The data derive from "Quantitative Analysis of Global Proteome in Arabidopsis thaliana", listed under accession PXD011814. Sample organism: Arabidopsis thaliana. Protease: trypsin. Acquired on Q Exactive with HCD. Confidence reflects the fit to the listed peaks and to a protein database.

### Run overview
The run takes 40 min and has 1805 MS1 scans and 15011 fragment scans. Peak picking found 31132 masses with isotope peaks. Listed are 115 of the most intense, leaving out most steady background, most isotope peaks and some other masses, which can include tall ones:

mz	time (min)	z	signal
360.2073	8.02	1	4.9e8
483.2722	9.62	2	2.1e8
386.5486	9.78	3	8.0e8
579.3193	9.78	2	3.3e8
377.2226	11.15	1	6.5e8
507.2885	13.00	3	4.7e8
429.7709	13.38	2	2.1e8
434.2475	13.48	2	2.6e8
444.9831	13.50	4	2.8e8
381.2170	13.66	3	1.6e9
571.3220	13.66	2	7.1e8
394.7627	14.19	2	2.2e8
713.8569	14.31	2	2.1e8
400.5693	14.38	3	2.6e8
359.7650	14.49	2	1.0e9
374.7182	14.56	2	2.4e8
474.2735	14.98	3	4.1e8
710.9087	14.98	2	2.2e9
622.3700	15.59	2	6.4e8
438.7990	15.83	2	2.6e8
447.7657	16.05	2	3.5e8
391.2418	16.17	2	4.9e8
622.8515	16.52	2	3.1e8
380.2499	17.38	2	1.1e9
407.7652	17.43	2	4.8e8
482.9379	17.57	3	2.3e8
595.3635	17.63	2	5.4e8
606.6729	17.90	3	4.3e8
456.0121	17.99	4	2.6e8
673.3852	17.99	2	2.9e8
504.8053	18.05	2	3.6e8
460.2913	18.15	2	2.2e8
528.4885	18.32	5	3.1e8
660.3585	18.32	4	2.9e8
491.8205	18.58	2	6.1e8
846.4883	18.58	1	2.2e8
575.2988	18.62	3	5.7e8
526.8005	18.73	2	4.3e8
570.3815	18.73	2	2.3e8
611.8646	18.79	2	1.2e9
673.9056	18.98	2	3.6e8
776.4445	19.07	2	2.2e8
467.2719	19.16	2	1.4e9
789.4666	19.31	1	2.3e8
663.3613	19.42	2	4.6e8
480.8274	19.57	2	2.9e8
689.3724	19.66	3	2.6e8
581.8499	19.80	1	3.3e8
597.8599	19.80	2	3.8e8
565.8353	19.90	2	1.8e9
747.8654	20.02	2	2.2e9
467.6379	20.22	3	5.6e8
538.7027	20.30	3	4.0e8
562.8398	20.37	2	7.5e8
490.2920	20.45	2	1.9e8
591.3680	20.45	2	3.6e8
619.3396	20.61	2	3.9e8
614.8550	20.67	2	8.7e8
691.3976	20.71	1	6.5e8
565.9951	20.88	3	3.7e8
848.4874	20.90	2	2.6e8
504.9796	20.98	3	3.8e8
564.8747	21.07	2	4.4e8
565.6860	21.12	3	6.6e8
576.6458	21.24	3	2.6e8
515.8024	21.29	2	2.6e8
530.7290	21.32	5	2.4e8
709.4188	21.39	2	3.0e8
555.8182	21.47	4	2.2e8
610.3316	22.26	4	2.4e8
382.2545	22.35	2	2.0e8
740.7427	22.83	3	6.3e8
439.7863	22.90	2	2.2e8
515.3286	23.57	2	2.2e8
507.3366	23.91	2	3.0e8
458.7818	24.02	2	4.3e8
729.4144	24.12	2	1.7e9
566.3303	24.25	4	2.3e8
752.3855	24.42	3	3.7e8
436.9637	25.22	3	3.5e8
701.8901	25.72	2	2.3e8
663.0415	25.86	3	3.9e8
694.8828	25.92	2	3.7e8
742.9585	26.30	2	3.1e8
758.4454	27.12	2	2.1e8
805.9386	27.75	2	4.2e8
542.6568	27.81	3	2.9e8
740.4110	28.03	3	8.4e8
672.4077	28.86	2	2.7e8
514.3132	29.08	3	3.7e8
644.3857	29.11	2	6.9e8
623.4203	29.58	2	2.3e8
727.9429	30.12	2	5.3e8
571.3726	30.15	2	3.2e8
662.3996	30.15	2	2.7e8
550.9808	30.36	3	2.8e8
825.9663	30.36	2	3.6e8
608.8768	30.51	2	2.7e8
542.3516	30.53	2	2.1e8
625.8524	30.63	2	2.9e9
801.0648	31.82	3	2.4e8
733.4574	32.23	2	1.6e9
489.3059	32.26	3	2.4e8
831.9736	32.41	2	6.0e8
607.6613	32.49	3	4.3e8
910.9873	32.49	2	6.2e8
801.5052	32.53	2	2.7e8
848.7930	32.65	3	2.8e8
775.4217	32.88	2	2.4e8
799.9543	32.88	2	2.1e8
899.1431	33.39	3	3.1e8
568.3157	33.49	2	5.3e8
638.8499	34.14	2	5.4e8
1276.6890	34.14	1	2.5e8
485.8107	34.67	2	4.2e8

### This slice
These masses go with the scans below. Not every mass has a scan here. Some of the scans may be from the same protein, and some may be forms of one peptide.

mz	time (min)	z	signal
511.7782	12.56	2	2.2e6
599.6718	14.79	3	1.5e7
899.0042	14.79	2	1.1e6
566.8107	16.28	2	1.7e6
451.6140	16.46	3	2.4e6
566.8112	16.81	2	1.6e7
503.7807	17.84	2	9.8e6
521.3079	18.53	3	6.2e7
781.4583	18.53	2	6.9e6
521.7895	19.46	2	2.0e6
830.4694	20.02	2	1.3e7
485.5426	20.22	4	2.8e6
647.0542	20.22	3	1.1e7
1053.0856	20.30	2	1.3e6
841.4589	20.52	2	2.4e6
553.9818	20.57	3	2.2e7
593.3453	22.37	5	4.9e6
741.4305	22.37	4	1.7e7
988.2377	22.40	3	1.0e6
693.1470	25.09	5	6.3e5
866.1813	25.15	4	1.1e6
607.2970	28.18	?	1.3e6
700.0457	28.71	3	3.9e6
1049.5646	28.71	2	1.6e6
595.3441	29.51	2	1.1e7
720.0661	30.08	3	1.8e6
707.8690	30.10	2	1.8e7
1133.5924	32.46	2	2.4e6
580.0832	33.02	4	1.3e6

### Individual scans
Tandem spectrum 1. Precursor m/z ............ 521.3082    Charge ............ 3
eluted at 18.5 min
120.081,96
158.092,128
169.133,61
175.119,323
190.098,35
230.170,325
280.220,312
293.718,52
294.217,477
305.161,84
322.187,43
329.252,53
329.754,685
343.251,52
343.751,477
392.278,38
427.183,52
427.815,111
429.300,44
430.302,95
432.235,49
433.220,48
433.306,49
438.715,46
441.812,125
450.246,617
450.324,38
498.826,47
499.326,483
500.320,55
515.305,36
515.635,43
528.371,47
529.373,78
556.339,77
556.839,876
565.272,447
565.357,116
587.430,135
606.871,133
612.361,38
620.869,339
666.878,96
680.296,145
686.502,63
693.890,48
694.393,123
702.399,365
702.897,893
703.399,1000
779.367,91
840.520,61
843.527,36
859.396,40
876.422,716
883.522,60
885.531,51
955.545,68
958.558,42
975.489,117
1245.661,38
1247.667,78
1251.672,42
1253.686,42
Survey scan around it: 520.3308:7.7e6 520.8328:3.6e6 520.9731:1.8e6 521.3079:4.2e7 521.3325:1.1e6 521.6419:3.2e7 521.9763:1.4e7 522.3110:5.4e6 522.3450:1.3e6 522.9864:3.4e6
Candidates:
- [TMT6plex]-K[TMT6plex]VPVDDQFR | 0.99
Protein: EP1-like glycoprotein 3 (At1g78850, Q9ZVA4) (or a close relative)
Assigned peaks: F immonium at 120.081, y1-NH3 at 158.092, y1 at 175.119, whole tag at 230.170, b1²⁺ at 294.217, y2-NH3 at 305.161, y2 at 322.187, b2²⁺ at 343.751, b3²⁺ at 392.278, internal PVDD at 427.183, y3-H2O at 432.235, y3-NH3 at 433.220, y7²⁺ at 438.715, b4²⁺ at 441.812, y3 at 450.246, b5²⁺ at 499.326, parent-H2O³⁺ at 515.305, parent-NH3³⁺ at 515.635, b6²⁺ at 556.839, y4 at 565.272, b1 at 587.430, b7-NH3²⁺ at 612.361, b7²⁺ at 620.869, y5 at 680.296, b2 at 686.502, y6 at 779.367, y7-NH3 at 859.396, y7 at 876.422, y8 at 975.489

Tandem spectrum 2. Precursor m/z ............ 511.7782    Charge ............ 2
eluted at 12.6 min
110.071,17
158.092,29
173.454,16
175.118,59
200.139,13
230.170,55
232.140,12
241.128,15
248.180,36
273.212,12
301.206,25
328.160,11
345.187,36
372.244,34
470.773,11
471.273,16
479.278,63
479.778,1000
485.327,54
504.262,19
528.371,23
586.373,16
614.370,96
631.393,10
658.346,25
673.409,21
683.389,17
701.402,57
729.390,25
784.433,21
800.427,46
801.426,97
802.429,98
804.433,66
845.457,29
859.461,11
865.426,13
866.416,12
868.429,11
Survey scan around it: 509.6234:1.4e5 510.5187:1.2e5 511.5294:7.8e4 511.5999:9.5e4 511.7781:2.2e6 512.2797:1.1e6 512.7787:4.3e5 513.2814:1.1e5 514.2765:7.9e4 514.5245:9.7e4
Candidates:
- [TMT6plex]-AALESM[Oxidation]R | 0.99
Protein: 26S proteasome non-ATPase regulatory subunit 2 homolog A (RPN1A, Q9SIV2)
Assigned peaks: y1-NH3 at 158.092, y1 at 175.118, whole tag at 230.170, a1 at 273.212, b1 at 301.206, y3-CH4SO at 345.187, b2 at 372.244, parent-CH4SO²⁺ at 479.778, b3 at 485.327, a4 at 586.373, b4 at 614.370, y6-CH4SO at 658.346, a5 at 673.409, b5-H2O at 683.389, b5 at 701.402, b6-CH4SO at 784.433

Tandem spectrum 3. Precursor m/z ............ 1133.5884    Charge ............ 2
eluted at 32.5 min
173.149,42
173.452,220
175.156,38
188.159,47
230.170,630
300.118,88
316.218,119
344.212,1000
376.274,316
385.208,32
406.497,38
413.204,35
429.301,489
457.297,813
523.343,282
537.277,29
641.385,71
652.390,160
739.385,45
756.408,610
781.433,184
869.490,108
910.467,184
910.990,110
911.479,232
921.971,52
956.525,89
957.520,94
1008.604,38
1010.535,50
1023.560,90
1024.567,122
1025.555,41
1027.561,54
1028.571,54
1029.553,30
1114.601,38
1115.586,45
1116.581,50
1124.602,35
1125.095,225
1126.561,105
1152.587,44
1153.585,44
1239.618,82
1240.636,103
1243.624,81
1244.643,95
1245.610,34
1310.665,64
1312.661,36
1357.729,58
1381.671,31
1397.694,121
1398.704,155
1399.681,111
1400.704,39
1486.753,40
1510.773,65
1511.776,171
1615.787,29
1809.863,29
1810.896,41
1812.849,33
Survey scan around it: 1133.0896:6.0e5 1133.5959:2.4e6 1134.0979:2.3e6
Candidates:
- [TMT6plex]-NLPSDISASEIEEEFK[TMT6plex] | 0.90
Protein: Uncharacterized protein (AN1_LOCUS24596, A0A5S9YAR6)
Assigned peaks: whole tag at 230.170, internal PSD at 300.118, a1 at 316.218, b1 at 344.212, y1 at 376.274, internal LPSD at 413.204, a2 at 429.301, b2 at 457.297, y2 at 523.343, b4 at 641.385, y3 at 652.390, b5-NH3 at 739.385, b5 at 756.408, y4 at 781.433, b6 at 869.490, y5 at 910.467, b7 at 956.525, b7 M+1 at 957.520, b8-NH3 at 1010.535, y6 at 1023.560, b8 at 1027.561, b8 M+1 at 1028.571, b9 at 1114.601, parent-H2O²⁺ at 1124.602, parent-NH3²⁺ at 1125.095, y7 at 1152.587, y7 M+1 at 1153.585, y8 at 1239.618, b10 at 1243.624, y9 at 1310.665, y10 at 1397.694, y10 M+1 at 1398.704, y11 at 1510.773, y14 at 1809.863

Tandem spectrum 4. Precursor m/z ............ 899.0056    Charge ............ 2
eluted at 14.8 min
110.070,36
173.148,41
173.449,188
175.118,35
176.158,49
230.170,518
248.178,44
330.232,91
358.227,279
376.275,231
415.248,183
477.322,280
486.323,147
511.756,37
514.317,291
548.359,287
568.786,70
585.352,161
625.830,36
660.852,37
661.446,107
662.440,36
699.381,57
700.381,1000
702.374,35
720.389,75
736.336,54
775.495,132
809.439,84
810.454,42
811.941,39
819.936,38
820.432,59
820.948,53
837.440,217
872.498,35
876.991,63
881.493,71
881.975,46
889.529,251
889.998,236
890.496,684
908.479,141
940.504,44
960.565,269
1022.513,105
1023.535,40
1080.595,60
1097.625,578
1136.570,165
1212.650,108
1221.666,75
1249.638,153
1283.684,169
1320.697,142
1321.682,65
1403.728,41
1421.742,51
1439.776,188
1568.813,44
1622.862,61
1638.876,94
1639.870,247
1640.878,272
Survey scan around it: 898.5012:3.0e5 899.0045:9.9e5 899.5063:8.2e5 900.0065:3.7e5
Candidates:
- [TMT6plex]-QGVADHANNLATK[TMT6plex] | 0.99
Protein: Dihydrolipoyl dehydrogenase 1, chloroplastic (LPD1, A8MS68)
Assigned peaks: H immonium at 110.070, whole tag at 230.170, a1 at 330.232, b1 at 358.227, y1 at 376.275, b2 at 415.248, y2 at 477.322, a3 at 486.323, b8²⁺ at 511.756, b3 at 514.317, y3 at 548.359, b9²⁺ at 568.786, b4 at 585.352, b11²⁺ at 660.852, y4 at 661.446, b5 at 700.381, b12-H2O²⁺ at 702.374, y12²⁺ at 720.389, y5 at 775.495, a6 at 809.439, b6 at 837.440, y6-NH3 at 872.498, y6 at 889.529, parent-H2O²⁺ at 889.998, parent-NH3²⁺ at 890.496, b7 at 908.479, y7 at 960.565, b8 at 1022.513, y8-NH3 at 1080.595, y8 at 1097.625, b9 at 1136.570, y9 at 1212.650, b10 at 1249.638, y10 at 1283.684, b11 at 1320.697, b12-H2O at 1403.728, b12 at 1421.742, y12 at 1439.776

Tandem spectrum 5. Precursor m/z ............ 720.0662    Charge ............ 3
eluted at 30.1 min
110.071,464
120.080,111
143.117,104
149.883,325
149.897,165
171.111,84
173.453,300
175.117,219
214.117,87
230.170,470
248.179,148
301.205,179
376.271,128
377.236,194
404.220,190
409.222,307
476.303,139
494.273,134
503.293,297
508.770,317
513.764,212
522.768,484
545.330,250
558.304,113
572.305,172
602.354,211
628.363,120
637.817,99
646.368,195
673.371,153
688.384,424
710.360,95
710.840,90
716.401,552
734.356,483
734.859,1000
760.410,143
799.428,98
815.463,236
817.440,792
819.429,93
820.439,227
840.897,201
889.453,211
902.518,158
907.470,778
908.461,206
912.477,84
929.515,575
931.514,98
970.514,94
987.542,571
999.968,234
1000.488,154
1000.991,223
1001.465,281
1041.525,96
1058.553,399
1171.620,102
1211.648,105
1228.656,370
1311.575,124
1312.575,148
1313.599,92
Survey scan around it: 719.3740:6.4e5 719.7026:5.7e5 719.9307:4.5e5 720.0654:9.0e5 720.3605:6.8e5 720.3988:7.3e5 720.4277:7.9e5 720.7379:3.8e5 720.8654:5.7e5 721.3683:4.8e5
Candidates:
- [TMT6plex]-APFTNGLGLENVNVVTQR | 0.99
Protein: Dihydrolipoyl dehydrogenase 1, chloroplastic (LPD1, A8MS68)
Assigned peaks: F immonium at 120.080, y1 at 175.117, whole tag at 230.170, b1 at 301.205, y3 at 404.220, y4 at 503.293, b3 at 545.330, y5 at 602.354, b4-H2O at 628.363, b4 at 646.368, y6 at 716.401, b5 at 760.410, b6-H2O at 799.428, y7 at 815.463, b6 at 817.440, y8-NH3 at 912.477, y8 at 929.515, b8-NH3 at 970.514, b8 at 987.542, y9-NH3 at 1041.525, y9 at 1058.553, y10 at 1171.620, b10-H2O at 1211.648, y11 at 1228.656

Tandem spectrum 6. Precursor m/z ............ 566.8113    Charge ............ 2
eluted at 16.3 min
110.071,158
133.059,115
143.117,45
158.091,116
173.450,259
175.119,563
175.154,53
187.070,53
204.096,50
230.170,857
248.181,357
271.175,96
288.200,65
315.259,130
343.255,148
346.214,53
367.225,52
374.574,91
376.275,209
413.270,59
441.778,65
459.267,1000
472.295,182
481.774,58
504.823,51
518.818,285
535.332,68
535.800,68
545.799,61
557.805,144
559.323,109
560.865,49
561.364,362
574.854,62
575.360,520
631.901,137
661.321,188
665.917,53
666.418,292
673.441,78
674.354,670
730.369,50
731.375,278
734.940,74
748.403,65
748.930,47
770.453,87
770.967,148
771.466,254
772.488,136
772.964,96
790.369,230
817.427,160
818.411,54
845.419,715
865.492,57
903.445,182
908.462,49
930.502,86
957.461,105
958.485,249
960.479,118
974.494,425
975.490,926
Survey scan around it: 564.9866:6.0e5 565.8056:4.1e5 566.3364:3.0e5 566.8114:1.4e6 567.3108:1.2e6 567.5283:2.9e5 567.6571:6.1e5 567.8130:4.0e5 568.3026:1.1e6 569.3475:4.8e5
Candidates:
- [TMT6plex]-LESDGNIR | 0.65
- [TMT6plex]-LESDGNLR | 0.35
The I/L forms fit the peaks equally well.
Protein: EP1-like glycoprotein 3 (At1g78850, Q9ZVA4) (or a close relative)
Assigned peaks (best match): y1-NH3 at 158.091, y1 at 175.119, whole tag at 230.170, y2-NH3 at 271.175, y2 at 288.200, a1 at 315.259, b1 at 343.255, y4 at 459.267, b2 at 472.295, parent-H2O²⁺ at 557.805, b3 at 559.323, y6 at 661.321, b4 at 674.354, b5 at 731.375, y7 at 790.369, a6 at 817.427, b6 at 845.419

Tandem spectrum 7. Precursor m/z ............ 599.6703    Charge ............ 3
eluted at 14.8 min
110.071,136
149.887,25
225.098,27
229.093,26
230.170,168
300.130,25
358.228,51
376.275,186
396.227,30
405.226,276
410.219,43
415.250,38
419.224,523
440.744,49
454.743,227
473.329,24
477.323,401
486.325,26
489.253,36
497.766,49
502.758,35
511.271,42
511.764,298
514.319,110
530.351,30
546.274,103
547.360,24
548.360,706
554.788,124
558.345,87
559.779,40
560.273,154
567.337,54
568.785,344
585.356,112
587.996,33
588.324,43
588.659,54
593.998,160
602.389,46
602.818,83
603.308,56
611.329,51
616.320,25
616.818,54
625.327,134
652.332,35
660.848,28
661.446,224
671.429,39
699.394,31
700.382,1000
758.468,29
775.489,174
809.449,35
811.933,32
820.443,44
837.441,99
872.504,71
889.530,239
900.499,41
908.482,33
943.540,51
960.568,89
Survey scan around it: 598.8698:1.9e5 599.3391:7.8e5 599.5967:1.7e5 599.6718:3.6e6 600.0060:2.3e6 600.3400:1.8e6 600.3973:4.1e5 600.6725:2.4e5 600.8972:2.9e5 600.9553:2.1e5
The same neutral mass as scan 4, at another charge and at about the same time. Shared peaks include scan 4's b11²⁺, y1, y2, y3, y4, y5, y6 and y7.
Candidates:
- [TMT6plex]-QGVADHANNLATK[TMT6plex] | 0.99
Protein: Dihydrolipoyl dehydrogenase 1, chloroplastic (LPD1, A8MS68)
Assigned peaks: H immonium at 110.071, internal NN at 229.093, whole tag at 230.170, internal ANN at 300.130, b1 at 358.228, y1 at 376.275, b6-H2O²⁺ at 410.219, b2 at 415.250, b6²⁺ at 419.224, b7²⁺ at 454.743, y2 at 477.323, a3 at 486.325, b8-H2O²⁺ at 502.758, b8²⁺ at 511.764, b3 at 514.319, y3-H2O at 530.351, y3 at 548.360, b9-H2O²⁺ at 559.779, b9-NH3²⁺ at 560.273, b9²⁺ at 568.785, b4 at 585.356, parent-NH3³⁺ at 593.998, b10-H2O²⁺ at 616.320, b10-NH3²⁺ at 616.818, b10²⁺ at 625.327, b11-NH3²⁺ at 652.332, b11²⁺ at 660.848, y4 at 661.446, b5 at 700.382, y5-NH3 at 758.468, y5 at 775.489, a6 at 809.449, b6 at 837.441, y6-NH3 at 872.504, y6 at 889.530, b7 at 908.482, y7-NH3 at 943.540, y7 at 960.568

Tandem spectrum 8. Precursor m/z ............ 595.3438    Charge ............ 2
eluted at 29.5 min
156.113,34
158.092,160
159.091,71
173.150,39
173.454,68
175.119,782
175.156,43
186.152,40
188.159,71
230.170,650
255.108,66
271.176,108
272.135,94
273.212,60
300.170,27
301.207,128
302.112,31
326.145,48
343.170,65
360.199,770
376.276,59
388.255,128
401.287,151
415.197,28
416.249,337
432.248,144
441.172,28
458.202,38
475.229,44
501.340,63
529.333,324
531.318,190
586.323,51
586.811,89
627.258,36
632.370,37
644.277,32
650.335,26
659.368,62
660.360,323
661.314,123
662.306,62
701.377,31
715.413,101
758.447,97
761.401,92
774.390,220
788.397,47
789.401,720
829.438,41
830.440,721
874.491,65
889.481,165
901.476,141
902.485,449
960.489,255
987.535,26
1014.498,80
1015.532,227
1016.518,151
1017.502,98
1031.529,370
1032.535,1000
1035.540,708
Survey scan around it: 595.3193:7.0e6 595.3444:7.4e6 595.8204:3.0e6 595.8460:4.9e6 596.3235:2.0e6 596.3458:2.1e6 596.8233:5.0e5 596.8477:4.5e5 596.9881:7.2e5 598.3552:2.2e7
Candidates:
- [TMT6plex]-AMVEELLR | 0.99
Protein: Trifunctional UDP-glucose 4,6-dehydratase/UDP-4-keto-6-deoxy-D-glucose 3,5-epimerase/UDP-4-keto-L-rhamnose-reductase RHM2 (RHM2, Q9LPG6) (or a close relative)
Assigned peaks: y1-NH3 at 158.092, y1 at 175.119, whole tag at 230.170, y2-NH3 at 271.176, a1 at 273.212, b1 at 301.207, y3 at 401.287, b2 at 432.248, b3 at 531.318, y5 at 659.368, b4 at 660.360, y6 at 758.447, b5 at 789.401, a6 at 874.491, y7 at 889.481, b6 at 902.485
Looks chimeric with: [TMT6plex]-WIWDANR (2+), giving y3 at 360.199, y4 at 475.229, b2 at 529.333, b3 at 715.413, y6 at 774.390, b4 at 830.440, b5 at 901.476

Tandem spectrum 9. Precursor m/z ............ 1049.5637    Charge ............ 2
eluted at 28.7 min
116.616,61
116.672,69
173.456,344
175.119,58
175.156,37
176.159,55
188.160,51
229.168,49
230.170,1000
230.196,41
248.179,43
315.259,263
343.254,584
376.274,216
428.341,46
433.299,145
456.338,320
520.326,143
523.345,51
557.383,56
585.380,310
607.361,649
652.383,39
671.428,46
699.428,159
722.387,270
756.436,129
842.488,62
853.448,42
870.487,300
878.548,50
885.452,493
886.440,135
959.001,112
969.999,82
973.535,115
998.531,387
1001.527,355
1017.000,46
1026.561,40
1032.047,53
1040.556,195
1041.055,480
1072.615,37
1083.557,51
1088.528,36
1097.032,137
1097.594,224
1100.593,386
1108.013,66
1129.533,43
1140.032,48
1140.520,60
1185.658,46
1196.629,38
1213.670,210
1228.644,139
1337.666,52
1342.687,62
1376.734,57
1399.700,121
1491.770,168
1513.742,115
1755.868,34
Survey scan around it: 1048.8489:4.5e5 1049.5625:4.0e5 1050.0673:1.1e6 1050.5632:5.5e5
Candidates:
- [TMT6plex]-ILENGNMVIYDSSGK[TMT6plex] | 0.99
Protein: EP1-like glycoprotein 3 (At1g78850, Q9ZVA4)
Assigned peaks: whole tag at 230.170, a1 at 315.259, b1 at 343.254, y1 at 376.274, a2 at 428.341, y2 at 433.299, b2 at 456.338, y3 at 520.326, a3 at 557.383, b3 at 585.380, y4 at 607.361, a4 at 671.428, b4 at 699.428, y5 at 722.387, b5 at 756.436, a6 at 842.488, b6 at 870.487, y6 at 885.452, a7 at 973.535, y7 at 998.531, b7 at 1001.527, parent-H2O²⁺ at 1040.556, parent-NH3²⁺ at 1041.055, b8-NH3 at 1083.557, y8 at 1097.594, b8 at 1100.593, b9 at 1213.670, y9 at 1228.644, y10 at 1342.687, b10 at 1376.734, y11 at 1399.700, b11 at 1491.770, y12 at 1513.742, y14 at 1755.868

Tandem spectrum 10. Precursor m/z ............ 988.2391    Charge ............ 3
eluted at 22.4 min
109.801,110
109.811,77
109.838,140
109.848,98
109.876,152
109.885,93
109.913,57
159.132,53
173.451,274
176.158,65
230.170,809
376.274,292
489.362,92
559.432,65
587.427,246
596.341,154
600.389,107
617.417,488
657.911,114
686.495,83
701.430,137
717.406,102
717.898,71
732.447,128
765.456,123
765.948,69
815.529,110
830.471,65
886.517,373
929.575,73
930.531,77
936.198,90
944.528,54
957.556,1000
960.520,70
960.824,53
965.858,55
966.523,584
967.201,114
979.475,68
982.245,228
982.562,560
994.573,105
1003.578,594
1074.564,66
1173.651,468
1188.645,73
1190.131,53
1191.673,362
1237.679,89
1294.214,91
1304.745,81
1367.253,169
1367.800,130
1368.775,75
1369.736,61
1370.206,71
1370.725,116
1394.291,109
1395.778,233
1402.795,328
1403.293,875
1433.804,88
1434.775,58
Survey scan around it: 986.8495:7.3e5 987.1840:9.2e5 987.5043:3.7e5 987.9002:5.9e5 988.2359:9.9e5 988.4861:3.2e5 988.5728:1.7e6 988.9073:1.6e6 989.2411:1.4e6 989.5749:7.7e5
Candidates:
- [TMT6plex]-K[TMT6plex]VENFDLEQSK[TMT6plex]PQDQLK[TMT6plex] | 0.99
Protein: Protein REDUCED CHLOROPLAST COVERAGE 2 (REC2, F4JKH6)
Assigned peaks: whole tag at 230.170, y1 at 376.274, y2 at 489.362, a1 at 559.432, b1 at 587.427, b6²⁺ at 596.341, y3-NH3 at 600.389, y3 at 617.417, y7²⁺ at 657.911, b2 at 686.495, y8²⁺ at 701.430, b8²⁺ at 717.406, y4 at 732.447, y9²⁺ at 765.456, b3 at 815.529, y11²⁺ at 886.517, b4 at 929.575, y6 at 957.556, parent-H2O³⁺ at 982.245, parent-NH3³⁺ at 982.562, b11-H2O²⁺ at 994.573, b11²⁺ at 1003.578, b14²⁺ at 1173.651, y16²⁺ at 1188.645, b6 at 1191.673, b15²⁺ at 1237.679, b16²⁺ at 1294.214, b7 at 1304.745, b8 at 1433.804

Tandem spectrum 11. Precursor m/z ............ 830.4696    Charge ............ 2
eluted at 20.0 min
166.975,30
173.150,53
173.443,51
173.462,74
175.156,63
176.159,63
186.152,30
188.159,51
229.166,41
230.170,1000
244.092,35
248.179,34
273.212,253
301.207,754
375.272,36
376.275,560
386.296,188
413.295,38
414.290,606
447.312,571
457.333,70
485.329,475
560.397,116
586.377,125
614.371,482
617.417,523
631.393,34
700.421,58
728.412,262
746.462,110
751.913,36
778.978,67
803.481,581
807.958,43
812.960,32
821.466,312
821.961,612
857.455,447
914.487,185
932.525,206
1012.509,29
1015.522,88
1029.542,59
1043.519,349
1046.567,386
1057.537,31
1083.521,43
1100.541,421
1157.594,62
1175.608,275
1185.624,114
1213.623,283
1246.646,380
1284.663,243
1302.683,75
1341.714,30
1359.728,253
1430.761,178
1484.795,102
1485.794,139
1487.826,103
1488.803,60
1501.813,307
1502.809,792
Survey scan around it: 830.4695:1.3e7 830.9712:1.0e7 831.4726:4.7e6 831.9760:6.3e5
Candidates:
- [TMT6plex]-ALAENEGEGIAK[TMT6plex] | 0.65
- [TMT6plex]-ALAENEGEGLAK[TMT6plex] | 0.35
The I/L forms fit the peaks equally well.
Protein: Dihydrolipoyl dehydrogenase 1, chloroplastic (LPD1, A8MS68) (or a close relative)
Assigned peaks (best match): whole tag at 230.170, internal EN at 244.092, a1 at 273.212, b1 at 301.207, y1 at 376.275, a2 at 386.296, b2 at 414.290, y2 at 447.312, a3 at 457.333, b3 at 485.329, y3 at 560.397, a4 at 586.377, b4 at 614.371, y4 at 617.417, a5 at 700.421, b5 at 728.412, y5 at 746.462, y6 at 803.481, parent-H2O²⁺ at 821.466, parent-NH3²⁺ at 821.961, b6 at 857.455, y7 at 932.525, a8 at 1015.522, y8-NH3 at 1029.542, b8 at 1043.519, y8 at 1046.567, b9-NH3 at 1083.521, b9 at 1100.541, y9-H2O at 1157.594, y9 at 1175.608, a10 at 1185.624, b10 at 1213.623, y10 at 1246.646, b11 at 1284.663, y11-H2O at 1341.714, y11 at 1359.728

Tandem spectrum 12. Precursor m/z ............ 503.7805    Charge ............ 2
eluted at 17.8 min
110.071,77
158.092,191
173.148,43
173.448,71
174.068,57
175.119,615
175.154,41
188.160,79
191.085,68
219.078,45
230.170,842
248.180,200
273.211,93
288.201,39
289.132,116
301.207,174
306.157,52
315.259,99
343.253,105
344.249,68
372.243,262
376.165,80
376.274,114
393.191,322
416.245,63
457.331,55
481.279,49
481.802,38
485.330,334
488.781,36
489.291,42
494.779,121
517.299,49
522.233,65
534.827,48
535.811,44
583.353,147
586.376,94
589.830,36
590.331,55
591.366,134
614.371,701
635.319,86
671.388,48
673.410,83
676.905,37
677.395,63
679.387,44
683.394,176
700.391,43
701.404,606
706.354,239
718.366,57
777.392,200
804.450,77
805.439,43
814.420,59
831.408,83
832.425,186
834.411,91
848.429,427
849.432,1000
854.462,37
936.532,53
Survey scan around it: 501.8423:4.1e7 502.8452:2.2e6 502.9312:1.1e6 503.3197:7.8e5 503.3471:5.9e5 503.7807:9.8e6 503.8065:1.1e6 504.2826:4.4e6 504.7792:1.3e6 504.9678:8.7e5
Relative to scan 2, this peptide measures about 16.00 Da lighter. Shared peaks include scan 2's b1, b2, b3, b4, b5 and y1.
Candidates:
- [TMT6plex]-AALESMR | 0.99
Protein: 26S proteasome non-ATPase regulatory subunit 2 homolog A (RPN1A, Q9SIV2)
Assigned peaks: y1-NH3 at 158.092, y1 at 175.119, internal SM-CO at 191.085, internal SM at 219.078, whole tag at 230.170, a1 at 273.211, y2-NH3 at 289.132, b1 at 301.207, y2 at 306.157, a2 at 344.249, b2 at 372.243, y3-NH3 at 376.165, y3 at 393.191, a3 at 457.331, b3 at 485.330, parent-H2O²⁺ at 494.779, y4 at 522.233, a4 at 586.376, b4 at 614.371, y5 at 635.319, a5 at 673.410, b5-H2O at 683.394, b5 at 701.404, y6 at 706.354

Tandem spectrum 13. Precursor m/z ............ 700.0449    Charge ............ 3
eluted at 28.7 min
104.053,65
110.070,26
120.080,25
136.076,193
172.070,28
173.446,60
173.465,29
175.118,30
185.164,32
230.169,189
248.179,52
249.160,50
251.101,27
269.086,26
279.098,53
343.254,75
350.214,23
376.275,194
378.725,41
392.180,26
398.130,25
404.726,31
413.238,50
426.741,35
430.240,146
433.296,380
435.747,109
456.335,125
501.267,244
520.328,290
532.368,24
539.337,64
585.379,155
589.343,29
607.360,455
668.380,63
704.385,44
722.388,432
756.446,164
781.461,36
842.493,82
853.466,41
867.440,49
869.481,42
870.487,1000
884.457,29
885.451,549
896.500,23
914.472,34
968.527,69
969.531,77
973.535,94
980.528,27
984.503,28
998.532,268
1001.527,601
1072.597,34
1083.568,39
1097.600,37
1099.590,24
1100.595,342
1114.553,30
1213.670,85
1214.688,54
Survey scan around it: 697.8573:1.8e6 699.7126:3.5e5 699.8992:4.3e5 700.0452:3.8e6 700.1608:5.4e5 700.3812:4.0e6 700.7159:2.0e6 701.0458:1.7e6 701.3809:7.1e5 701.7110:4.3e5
The same neutral mass as scan 9, in a different charge state and at about the same time. Shared peaks include that scan's y1, y2, y3, y4, y5, y6, y7 and y8.
Candidates:
- [TMT6plex]-ILENGNMVIYDSSGK[TMT6plex] | 0.99
Protein: EP1-like glycoprotein 3 (At1g78850, Q9ZVA4)
Assigned peaks: M immonium at 104.053, Y immonium at 136.076, internal NG at 172.070, whole tag at 230.169, internal YD-CO at 251.101, internal YD at 279.098, b1 at 343.254, y1 at 376.275, internal IYD at 392.180, y2 at 433.296, b2 at 456.335, y3 at 520.328, b3 at 585.379, y4-H2O at 589.343, y4 at 607.360, y5 at 722.388, b5 at 756.446, a6 at 842.493, b6-NH3 at 853.466, y6-H2O at 867.440, b6 at 870.487, y6 at 885.451, a7 at 973.535, y7-H2O at 980.528, b7-NH3 at 984.503, y7 at 998.532, b7 at 1001.527, a8 at 1072.597, b8-NH3 at 1083.568, y8 at 1097.600, b8 at 1100.595, b9 at 1213.670

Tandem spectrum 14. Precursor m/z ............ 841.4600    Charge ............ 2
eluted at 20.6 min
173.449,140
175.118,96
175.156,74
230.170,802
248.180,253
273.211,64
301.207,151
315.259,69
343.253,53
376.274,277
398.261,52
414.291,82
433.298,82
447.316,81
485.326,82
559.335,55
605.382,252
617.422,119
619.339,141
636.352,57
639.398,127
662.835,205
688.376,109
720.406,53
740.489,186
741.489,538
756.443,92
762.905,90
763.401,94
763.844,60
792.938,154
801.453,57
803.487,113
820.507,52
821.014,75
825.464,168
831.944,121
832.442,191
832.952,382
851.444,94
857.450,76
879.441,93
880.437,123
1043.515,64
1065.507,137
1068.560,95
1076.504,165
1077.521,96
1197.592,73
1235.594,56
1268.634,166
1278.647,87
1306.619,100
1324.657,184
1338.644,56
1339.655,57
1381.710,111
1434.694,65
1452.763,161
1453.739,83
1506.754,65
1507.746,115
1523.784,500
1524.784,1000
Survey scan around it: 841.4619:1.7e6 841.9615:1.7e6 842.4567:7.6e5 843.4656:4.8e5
Candidates:
- [TMT6plex]-ALAENEGEGIAK[TMT6plex] + a sodium ion in place of a proton (+21.982 Da) (site open) | 0.45
- [TMT6plex]-ALAENEGEGLAK[TMT6plex], carrying a sodium ion in place of a proton (+21.982 Da) at an undetermined site | 0.45
The I/L forms fit the peaks equally well.
Protein: Dihydrolipoyl dehydrogenase 1, chloroplastic (LPD1, A8MS68) (or a close relative)
Assigned peaks (best match): whole tag at 230.170, a1 at 273.211, b1 at 301.207, y1 at 376.274, b2 at 414.291, y2 at 447.316, b3 at 485.326, y4 at 617.422, y6 at 825.464, parent-H2O²⁺ at 832.442, parent-NH3²⁺ at 832.952, b6 at 857.450, b8 at 1065.507, y8 at 1068.560, y9 at 1197.592, b10 at 1235.594, y10 at 1268.634, y11 at 1381.710

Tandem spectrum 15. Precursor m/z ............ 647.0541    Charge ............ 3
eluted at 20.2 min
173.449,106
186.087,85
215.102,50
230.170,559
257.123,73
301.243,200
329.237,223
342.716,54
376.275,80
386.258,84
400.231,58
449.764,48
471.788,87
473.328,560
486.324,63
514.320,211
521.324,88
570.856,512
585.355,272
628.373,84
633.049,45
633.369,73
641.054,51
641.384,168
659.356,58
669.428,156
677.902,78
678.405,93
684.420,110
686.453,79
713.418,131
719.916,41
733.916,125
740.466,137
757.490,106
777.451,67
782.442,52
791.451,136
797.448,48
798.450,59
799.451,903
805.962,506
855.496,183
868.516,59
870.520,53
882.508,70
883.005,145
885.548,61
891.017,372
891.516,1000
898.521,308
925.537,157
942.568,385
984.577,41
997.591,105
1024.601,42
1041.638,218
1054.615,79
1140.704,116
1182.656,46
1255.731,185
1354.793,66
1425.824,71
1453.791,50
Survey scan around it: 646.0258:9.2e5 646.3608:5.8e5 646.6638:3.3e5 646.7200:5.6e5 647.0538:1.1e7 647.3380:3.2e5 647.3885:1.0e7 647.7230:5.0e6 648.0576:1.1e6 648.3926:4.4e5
Candidates:
- [TMT6plex]-VGQAVDVVGQAGRPK[TMT6plex] | 0.99
Protein: 26S proteasome non-ATPase regulatory subunit 2 homolog A (RPN1A, Q9SIV2) (or a close relative)
Assigned peaks: internal GQ at 186.087, internal VD at 215.102, whole tag at 230.170, internal GQA at 257.123, a1 at 301.243, b1 at 329.237, y1 at 376.275, b2 at 386.258, y7²⁺ at 471.788, y2 at 473.328, a3 at 486.324, b3 at 514.320, y8²⁺ at 521.324, y9²⁺ at 570.856, b4 at 585.355, y10²⁺ at 628.373, parent-H2O³⁺ at 641.054, parent-NH3³⁺ at 641.384, y4-NH3 at 669.428, y11²⁺ at 677.902, y11²⁺ M+1 at 678.405, b5 at 684.420, y4 at 686.453, y12²⁺ at 713.418, b13²⁺ at 733.916, y5-NH3 at 740.466, y5 at 757.490, y13²⁺ at 777.451, b14²⁺ at 782.442, y14-NH3²⁺ at 797.448, b6 at 799.451, y14²⁺ at 805.962, y6-NH3 at 868.516, a7 at 870.520, y6 at 885.548, b7 at 898.521, y7-NH3 at 925.537, y7 at 942.568, b8 at 997.591, y8-NH3 at 1024.601, y8 at 1041.638, b9 at 1054.615, y9 at 1140.704, b10 at 1182.656, y10 at 1255.731, y11 at 1354.793, y12 at 1425.824

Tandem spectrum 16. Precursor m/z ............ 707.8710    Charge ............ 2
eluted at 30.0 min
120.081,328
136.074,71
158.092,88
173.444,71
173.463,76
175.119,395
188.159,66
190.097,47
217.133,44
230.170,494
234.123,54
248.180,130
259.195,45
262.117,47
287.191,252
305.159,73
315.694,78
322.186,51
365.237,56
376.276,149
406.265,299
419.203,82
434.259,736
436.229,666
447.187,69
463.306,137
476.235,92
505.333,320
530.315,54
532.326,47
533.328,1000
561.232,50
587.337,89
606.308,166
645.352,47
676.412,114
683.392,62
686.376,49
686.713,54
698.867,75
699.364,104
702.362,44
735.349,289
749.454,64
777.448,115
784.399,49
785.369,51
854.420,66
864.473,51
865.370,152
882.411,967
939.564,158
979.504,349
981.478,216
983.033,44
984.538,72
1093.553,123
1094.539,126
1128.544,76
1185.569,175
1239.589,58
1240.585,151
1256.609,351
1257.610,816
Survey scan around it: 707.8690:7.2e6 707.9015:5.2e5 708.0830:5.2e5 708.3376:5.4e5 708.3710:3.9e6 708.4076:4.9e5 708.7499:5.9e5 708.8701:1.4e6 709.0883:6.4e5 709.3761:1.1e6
Candidates:
- [TMT6plex]-GFVPFSDNFR | 0.99
Protein: EP1-like glycoprotein 3 (At1g78850, Q9ZVA4) (or a close relative)
Assigned peaks: F immonium at 120.081, y1-NH3 at 158.092, y1 at 175.119, whole tag at 230.170, internal NF-CO at 234.123, a1 at 259.195, internal NF at 262.117, b1 at 287.191, y2-NH3 at 305.159, y2 at 322.186, a2 at 406.265, y3-NH3 at 419.203, b2 at 434.259, y3 at 436.229, internal PFSD at 447.187, a3 at 505.333, b3 at 533.328, internal PFSDN at 561.232, parent-H2O²⁺ at 698.867, parent-H2O²⁺ M+1 at 699.364, a5 at 749.454, b5 at 777.448, b6 at 864.473, y7 at 882.411, b7 at 979.504, y8 at 981.478, b8 at 1093.553, y9 at 1128.544

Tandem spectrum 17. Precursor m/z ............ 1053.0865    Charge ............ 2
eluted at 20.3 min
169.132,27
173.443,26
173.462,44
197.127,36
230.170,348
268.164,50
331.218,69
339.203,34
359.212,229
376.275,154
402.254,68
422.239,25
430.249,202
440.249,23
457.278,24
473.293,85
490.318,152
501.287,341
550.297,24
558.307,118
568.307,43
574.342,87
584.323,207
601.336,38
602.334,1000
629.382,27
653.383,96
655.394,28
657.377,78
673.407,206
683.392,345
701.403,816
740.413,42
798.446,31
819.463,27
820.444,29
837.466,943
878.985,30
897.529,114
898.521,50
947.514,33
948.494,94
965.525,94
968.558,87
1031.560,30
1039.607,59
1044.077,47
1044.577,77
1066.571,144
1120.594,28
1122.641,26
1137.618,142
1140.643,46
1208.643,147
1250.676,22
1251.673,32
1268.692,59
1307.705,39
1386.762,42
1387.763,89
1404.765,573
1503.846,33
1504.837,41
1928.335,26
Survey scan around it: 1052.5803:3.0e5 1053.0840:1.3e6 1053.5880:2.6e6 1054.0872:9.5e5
Candidates:
- [TMT6plex]-EAATVPVAATQPSYNK[TMT6plex] | 0.99
Protein: Uncharacterized protein (AN1_LOCUS24596, A0A5S9YAR6)
Assigned peaks: internal VP-CO at 169.132, internal VP at 197.127, whole tag at 230.170, internal PVA at 268.164, a1 at 331.218, internal PVAA at 339.203, b1 at 359.212, y1 at 376.275, a2 at 402.254, b2 at 430.249, internal PVAAT at 440.249, a3 at 473.293, y2 at 490.318, b3 at 501.287, internal PVAATQ at 568.307, a4 at 574.342, b4-H2O at 584.323, b4 at 602.334, y3 at 653.383, a5 at 673.407, b5-H2O at 683.392, b5 at 701.403, y4 at 740.413, y5-H2O at 819.463, y5-NH3 at 820.444, y5 at 837.466, b7 at 897.529, y6-H2O at 947.514, y6-NH3 at 948.494, y6 at 965.525, b8 at 968.558, parent-H2O²⁺ at 1044.077, parent-NH3²⁺ at 1044.577, y7 at 1066.571, b10-H2O at 1122.641, y8 at 1137.618, b10 at 1140.643, y9 at 1208.643, b11-NH3 at 1251.673, b11 at 1268.692, y10 at 1307.705, y11-H2O at 1386.762, y11 at 1404.765, y12 at 1503.846, y12 M+1 at 1504.837

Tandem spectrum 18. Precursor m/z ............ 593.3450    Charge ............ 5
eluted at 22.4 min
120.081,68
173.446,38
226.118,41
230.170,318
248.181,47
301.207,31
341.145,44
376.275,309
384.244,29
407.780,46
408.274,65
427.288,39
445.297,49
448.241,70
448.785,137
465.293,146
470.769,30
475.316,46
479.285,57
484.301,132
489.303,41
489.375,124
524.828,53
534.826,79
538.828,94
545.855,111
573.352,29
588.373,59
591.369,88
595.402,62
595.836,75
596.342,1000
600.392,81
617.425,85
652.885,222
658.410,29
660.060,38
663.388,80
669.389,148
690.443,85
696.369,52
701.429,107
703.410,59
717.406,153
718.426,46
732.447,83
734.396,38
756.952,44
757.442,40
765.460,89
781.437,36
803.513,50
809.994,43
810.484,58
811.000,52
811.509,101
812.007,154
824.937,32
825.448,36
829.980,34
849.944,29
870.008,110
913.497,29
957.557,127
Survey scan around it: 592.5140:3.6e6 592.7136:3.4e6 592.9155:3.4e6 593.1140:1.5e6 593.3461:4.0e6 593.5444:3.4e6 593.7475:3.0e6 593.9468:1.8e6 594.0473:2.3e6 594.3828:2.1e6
The same neutral mass as scan 10, in a different charge state and at about the same time. The peaks in common include scan 10's b6²⁺, b8²⁺, y1, y3, y4, y6, y8²⁺ and y9²⁺.
Candidates:
- [TMT6plex]-K[TMT6plex]VENFDLEQSK[TMT6plex]PQDQLK[TMT6plex] | 0.99
Protein: Protein REDUCED CHLOROPLAST COVERAGE 2 (REC2, F4JKH6)
Assigned peaks: F immonium at 120.081, internal PQ at 226.118, whole tag at 230.170, internal PQD at 341.145, y1 at 376.275, b3²⁺ at 408.274, internal SK[TMT6plex]-H2O at 427.288, internal SK[TMT6plex] at 445.297, b4²⁺ at 465.293, y6-NH3²⁺ at 470.769, y6²⁺ at 479.285, b5²⁺ at 538.828, internal QSK[TMT6plex] at 573.352, b6²⁺ at 596.342, y3-NH3 at 600.392, y3 at 617.425, b7²⁺ at 652.885, b11³⁺ at 669.389, y8²⁺ at 701.429, b8²⁺ at 717.406, y4 at 732.447, y9-NH3²⁺ at 756.952, y9²⁺ at 765.460, b9²⁺ at 781.437, b15³⁺ at 825.448, y10²⁺ at 829.980, y6 at 957.557

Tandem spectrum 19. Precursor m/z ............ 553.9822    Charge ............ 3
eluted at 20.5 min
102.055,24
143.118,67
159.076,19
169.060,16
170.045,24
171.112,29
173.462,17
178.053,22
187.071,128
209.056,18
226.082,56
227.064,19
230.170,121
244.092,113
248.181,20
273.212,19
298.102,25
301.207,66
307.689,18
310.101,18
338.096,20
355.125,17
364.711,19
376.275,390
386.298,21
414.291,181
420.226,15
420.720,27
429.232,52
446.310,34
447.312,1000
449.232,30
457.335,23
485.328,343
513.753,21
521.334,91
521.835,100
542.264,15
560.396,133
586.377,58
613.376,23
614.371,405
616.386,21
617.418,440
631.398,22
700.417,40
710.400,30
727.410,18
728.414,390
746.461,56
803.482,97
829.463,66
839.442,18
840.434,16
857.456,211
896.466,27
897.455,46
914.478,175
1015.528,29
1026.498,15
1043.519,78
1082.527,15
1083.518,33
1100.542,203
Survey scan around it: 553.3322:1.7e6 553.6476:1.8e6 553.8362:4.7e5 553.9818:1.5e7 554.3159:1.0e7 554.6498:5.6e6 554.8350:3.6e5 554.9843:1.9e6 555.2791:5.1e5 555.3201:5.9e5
Candidates:
- [TMT6plex]-ALAENEGEGIAK[TMT6plex] | 0.65
- [TMT6plex]-ALAENEGEGLAK[TMT6plex] | 0.35
The I/L forms fit the peaks equally well.
Protein: Dihydrolipoyl dehydrogenase 1, chloroplastic (LPD1, A8MS68) (or a close relative)
Assigned peaks (best match): E immonium at 102.055, internal GI-CO at 143.118, internal EG-CO at 159.076, internal EG-H2O at 169.060, internal GI at 171.112, internal EG at 187.071, internal EN-H2O at 226.082, whole tag at 230.170, internal EN at 244.092, a1 at 273.212, b1 at 301.207, y1 at 376.275, a2 at 386.298, b2 at 414.291, y2 at 447.312, a3 at 457.335, b3 at 485.328, y3 at 560.396, a4 at 586.377, b4 at 614.371, y4 at 617.418, a5 at 700.417, b5-H2O at 710.400, b5 at 728.414, y5 at 746.461, y6 at 803.482, a6 at 829.463, b6-H2O at 839.442, b6-NH3 at 840.434, b6 at 857.456, b7-H2O at 896.466, b7-NH3 at 897.455, b7 at 914.478, a8 at 1015.528, b8-NH3 at 1026.498, b8 at 1043.519, b9-H2O at 1082.527, b9-NH3 at 1083.518, b9 at 1100.542

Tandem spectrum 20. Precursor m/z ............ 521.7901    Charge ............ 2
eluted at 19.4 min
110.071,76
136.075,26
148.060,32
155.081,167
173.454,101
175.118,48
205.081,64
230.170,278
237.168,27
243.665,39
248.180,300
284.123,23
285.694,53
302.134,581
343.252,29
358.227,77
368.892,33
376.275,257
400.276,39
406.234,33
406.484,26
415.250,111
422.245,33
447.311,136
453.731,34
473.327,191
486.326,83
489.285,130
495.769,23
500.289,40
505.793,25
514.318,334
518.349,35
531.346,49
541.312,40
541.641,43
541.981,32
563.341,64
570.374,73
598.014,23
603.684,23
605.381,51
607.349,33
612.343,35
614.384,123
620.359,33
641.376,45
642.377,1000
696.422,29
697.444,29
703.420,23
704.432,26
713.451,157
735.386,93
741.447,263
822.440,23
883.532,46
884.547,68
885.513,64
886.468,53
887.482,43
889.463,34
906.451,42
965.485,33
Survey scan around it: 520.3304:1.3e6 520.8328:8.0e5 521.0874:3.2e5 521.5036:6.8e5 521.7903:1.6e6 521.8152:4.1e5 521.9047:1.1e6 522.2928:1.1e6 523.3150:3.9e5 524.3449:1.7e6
Candidates:
- [TMT6plex]-QGVQVPGE | 0.99
Protein: DNA-binding protein S1FA3 (S1FA3, Q93VI0)
Assigned peaks: y1 at 148.060, internal PG at 155.081, y2 at 205.081, whole tag at 230.170, y3-H2O at 284.123, y3 at 302.134, b1 at 358.227, b2 at 415.250, a3 at 486.326, b3 at 514.318, a4 at 614.384, b4 at 642.377, a5 at 713.451, b5 at 741.447

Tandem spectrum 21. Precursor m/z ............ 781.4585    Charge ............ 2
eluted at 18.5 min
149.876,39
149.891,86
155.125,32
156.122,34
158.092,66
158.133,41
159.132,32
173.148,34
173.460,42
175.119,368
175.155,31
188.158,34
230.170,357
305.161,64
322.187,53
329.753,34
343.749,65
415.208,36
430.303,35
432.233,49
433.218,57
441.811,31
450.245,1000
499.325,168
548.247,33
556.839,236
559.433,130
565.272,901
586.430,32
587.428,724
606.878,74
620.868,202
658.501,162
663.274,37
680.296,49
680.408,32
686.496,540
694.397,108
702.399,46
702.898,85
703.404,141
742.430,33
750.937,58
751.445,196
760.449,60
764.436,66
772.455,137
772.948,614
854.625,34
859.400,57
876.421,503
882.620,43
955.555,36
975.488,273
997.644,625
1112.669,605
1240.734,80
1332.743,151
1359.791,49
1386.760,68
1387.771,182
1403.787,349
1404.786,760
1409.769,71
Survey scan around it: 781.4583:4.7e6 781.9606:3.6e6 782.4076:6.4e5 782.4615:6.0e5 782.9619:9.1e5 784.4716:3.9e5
Same neutral mass as scan 1, at another charge and at about the same time. The peaks in common include that scan's b7²⁺, y1, y2, y3, y4, y5, y7 and y8.
Candidates:
- [TMT6plex]-K[TMT6plex]VPVDDQFR | 0.99
Protein: EP1-like glycoprotein 3 (At1g78850, Q9ZVA4) (or a close relative)
Assigned peaks: y1-NH3 at 158.092, y1 at 175.119, whole tag at 230.170, y2-NH3 at 305.161, y2 at 322.187, y3-H2O at 432.233, y3-NH3 at 433.218, b4²⁺ at 441.811, y3 at 450.245, b5²⁺ at 499.325, y4-NH3 at 548.247, b6²⁺ at 556.839, a1 at 559.433, y4 at 565.272, b1 at 587.428, b7²⁺ at 620.868, a2 at 658.501, y5-NH3 at 663.274, y5 at 680.296, b2 at 686.496, b8²⁺ at 694.397, parent-H2O²⁺ at 772.455, parent-NH3²⁺ at 772.948, a4 at 854.625, y7-NH3 at 859.400, y7 at 876.421, b4 at 882.620, y8 at 975.488, b5 at 997.644, b6 at 1112.669, b7 at 1240.734

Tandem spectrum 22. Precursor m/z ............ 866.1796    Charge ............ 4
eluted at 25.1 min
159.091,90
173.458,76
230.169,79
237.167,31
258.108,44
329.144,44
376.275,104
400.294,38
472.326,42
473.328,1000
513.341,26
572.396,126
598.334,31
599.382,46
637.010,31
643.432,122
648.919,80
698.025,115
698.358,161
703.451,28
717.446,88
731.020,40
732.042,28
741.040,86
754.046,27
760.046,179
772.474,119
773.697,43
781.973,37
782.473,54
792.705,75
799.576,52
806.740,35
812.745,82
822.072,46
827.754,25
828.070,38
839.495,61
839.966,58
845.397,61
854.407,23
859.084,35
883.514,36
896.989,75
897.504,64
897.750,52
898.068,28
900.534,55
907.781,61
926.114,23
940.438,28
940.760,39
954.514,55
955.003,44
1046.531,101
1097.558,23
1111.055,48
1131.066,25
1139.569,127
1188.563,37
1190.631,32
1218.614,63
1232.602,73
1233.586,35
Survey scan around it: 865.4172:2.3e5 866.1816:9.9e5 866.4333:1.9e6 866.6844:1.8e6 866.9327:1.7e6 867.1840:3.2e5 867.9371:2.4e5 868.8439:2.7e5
Candidates:
- [TMT6plex]-LVK[TMT6plex]PEATVHEDDDS[Phospho]DEGWQEAVPK[TMT6plex] | 0.95
Protein: Protein REDUCED CHLOROPLAST COVERAGE 2 (REC2, F4JKH6)
Assigned peaks: W immonium at 159.091, whole tag at 230.169, y2²⁺ at 237.167, internal QE at 258.108, internal QEA at 329.144, y1 at 376.275, b3²⁺ at 400.294, y2 at 473.328, b5²⁺ at 513.341, y3 at 572.396, b12³⁺ at 598.334, b7²⁺ at 599.382, y4 at 643.432, b8²⁺ at 648.919, b9²⁺ at 717.446, y5 at 772.474, b16³⁺ at 773.697, b10²⁺ at 781.973, b10²⁺ M+1 at 782.473, b17³⁺ at 792.705, b3 at 799.576, b11²⁺ at 839.495, y6-NH3 at 883.514, b12²⁺ at 896.989, y6 at 900.534, b20³⁺ at 940.438, b13²⁺ at 954.514, b15-H3PO4²⁺ at 1046.531, b16-H3PO4²⁺ at 1111.055, b17-H3PO4²⁺ at 1139.569, b17²⁺ at 1188.563, b18-H3PO4²⁺ at 1232.602

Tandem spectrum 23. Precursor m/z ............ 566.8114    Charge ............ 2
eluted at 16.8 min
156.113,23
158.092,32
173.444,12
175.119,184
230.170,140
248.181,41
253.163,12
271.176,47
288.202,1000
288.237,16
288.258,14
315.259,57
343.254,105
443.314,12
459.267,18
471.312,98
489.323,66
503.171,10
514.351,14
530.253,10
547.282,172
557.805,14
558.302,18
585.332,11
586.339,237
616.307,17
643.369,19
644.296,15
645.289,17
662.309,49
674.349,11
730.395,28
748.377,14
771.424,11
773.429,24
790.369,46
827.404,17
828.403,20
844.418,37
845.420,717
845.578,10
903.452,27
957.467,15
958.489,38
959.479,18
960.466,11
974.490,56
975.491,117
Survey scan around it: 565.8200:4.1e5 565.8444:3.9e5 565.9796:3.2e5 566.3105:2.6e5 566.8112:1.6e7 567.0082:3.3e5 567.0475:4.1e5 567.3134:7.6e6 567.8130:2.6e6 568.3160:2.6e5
Candidates:
- [TMT6plex]-LESDGNIR | 0.50
- [TMT6plex]-LESDGNLR | 0.25
The I/L forms fit the peaks equally well.
Protein: EP1-like glycoprotein 3 (At1g78850, Q9ZVA4) (or a close relative), if the peptide is right
Assigned peaks (best match): y1-NH3 at 158.092, y1 at 175.119, whole tag at 230.170, y2-NH3 at 271.176, y2 at 288.202, a1 at 315.259, b1 at 343.254, y4 at 459.267, parent-H2O²⁺ at 557.805, parent-NH3²⁺ at 558.302, y6-NH3 at 644.296, b4 at 674.349, y7 at 790.369, b6-H2O at 827.404, b6 at 845.420

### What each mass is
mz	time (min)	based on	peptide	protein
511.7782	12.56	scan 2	[TMT6plex]-AALESM[Oxidation]R	RPN1A
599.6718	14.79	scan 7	[TMT6plex]-QGVADHANNLATK[TMT6plex]	LPD1
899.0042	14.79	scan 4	[TMT6plex]-QGVADHANNLATK[TMT6plex]	LPD1
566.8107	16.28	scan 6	[TMT6plex]-LESDGNIR (I or L uncertain)	At1g78850 (or a close relative)
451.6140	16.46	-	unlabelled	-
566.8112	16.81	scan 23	[TMT6plex]-LESDGNIR (only a guess)	At1g78850 (or a close relative), if the peptide is right
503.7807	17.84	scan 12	[TMT6plex]-AALESMR	RPN1A
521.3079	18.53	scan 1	[TMT6plex]-K[TMT6plex]VPVDDQFR	At1g78850 (or a close relative)
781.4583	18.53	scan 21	[TMT6plex]-K[TMT6plex]VPVDDQFR	At1g78850 (or a close relative)
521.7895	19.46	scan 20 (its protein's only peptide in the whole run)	[TMT6plex]-QGVQVPGE	S1FA3 (rests on one peptide)
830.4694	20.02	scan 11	[TMT6plex]-ALAENEGEGIAK[TMT6plex] (I or L uncertain)	LPD1 (or a close relative)
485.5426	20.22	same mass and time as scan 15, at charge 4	[TMT6plex]-VGQAVDVVGQAGRPK[TMT6plex]	RPN1A (or a close relative)
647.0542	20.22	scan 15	[TMT6plex]-VGQAVDVVGQAGRPK[TMT6plex]	RPN1A (or a close relative)
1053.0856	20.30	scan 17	[TMT6plex]-EAATVPVAATQPSYNK[TMT6plex]	Uncharacterized protein (A0A5S9YAR6)
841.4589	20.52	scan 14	[TMT6plex]-ALAENEGEGIAK[TMT6plex] with a sodium ion in place of a proton (+21.982 Da); the site is not settled (I or L uncertain)	LPD1 (or a close relative)
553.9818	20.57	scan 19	[TMT6plex]-ALAENEGEGIAK[TMT6plex] (I or L uncertain)	LPD1 (or a close relative)
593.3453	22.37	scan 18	[TMT6plex]-K[TMT6plex]VENFDLEQSK[TMT6plex]PQDQLK[TMT6plex]	REC2
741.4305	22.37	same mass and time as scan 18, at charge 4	[TMT6plex]-K[TMT6plex]VENFDLEQSK[TMT6plex]PQDQLK[TMT6plex]	REC2
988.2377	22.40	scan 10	[TMT6plex]-K[TMT6plex]VENFDLEQSK[TMT6plex]PQDQLK[TMT6plex]	REC2
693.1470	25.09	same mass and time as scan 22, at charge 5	[TMT6plex]-LVK[TMT6plex]PEATVHEDDDS[Phospho]DEGWQEAVPK[TMT6plex]	REC2
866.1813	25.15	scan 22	[TMT6plex]-LVK[TMT6plex]PEATVHEDDDS[Phospho]DEGWQEAVPK[TMT6plex]	REC2
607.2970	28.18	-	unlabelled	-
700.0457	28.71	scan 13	[TMT6plex]-ILENGNMVIYDSSGK[TMT6plex]	At1g78850
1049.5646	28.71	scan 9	[TMT6plex]-ILENGNMVIYDSSGK[TMT6plex]	At1g78850
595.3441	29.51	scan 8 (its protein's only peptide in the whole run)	[TMT6plex]-AMVEELLR	RHM2 (or a close relative) (rests on one peptide)
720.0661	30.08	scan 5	[TMT6plex]-APFTNGLGLENVNVVTQR	LPD1
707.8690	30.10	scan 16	[TMT6plex]-GFVPFSDNFR	At1g78850 (or a close relative)
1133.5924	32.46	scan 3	[TMT6plex]-NLPSDISASEIEEEFK[TMT6plex]	Uncharacterized protein (A0A5S9YAR6)
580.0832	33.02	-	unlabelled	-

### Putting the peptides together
- Scans 1, 6, 9, 13, 16 and 21: 4 peptides of EP1-like glycoprotein 3 (At1g78850, Q9ZVA4). These scans cover residues 23-31, 52-61, 138-152 and 277-284 of its 441 residues. 3 of the peptides could also come from a close relative. Scan 23 may belong here too.
- Scans 2, 12 and 15: 2 peptides of 26S proteasome non-ATPase regulatory subunit 2 homolog A (RPN1A, Q9SIV2). These scans cover residues 67-73 and 828-842 of its 891 residues. 1 of the peptides could also come from a close relative.
- Scans 3 and 17: 2 peptides of Uncharacterized protein (AN1_LOCUS24596, A0A5S9YAR6). These scans cover residues 252-267 and 327-342 of its 455 residues.
- Scans 4, 5, 7, 11, 14 and 19: 3 peptides of Dihydrolipoyl dehydrogenase 1, chloroplastic (LPD1, A8MS68). These scans cover residues 166-178, 359-376 and 481-492 of its 623 residues. 1 of the peptides could also come from a close relative.
- Scans 10, 18 and 22: 2 peptides of Protein REDUCED CHLOROPLAST COVERAGE 2 (REC2, F4JKH6). These scans cover residues 1214-1254 of its 1819 residues.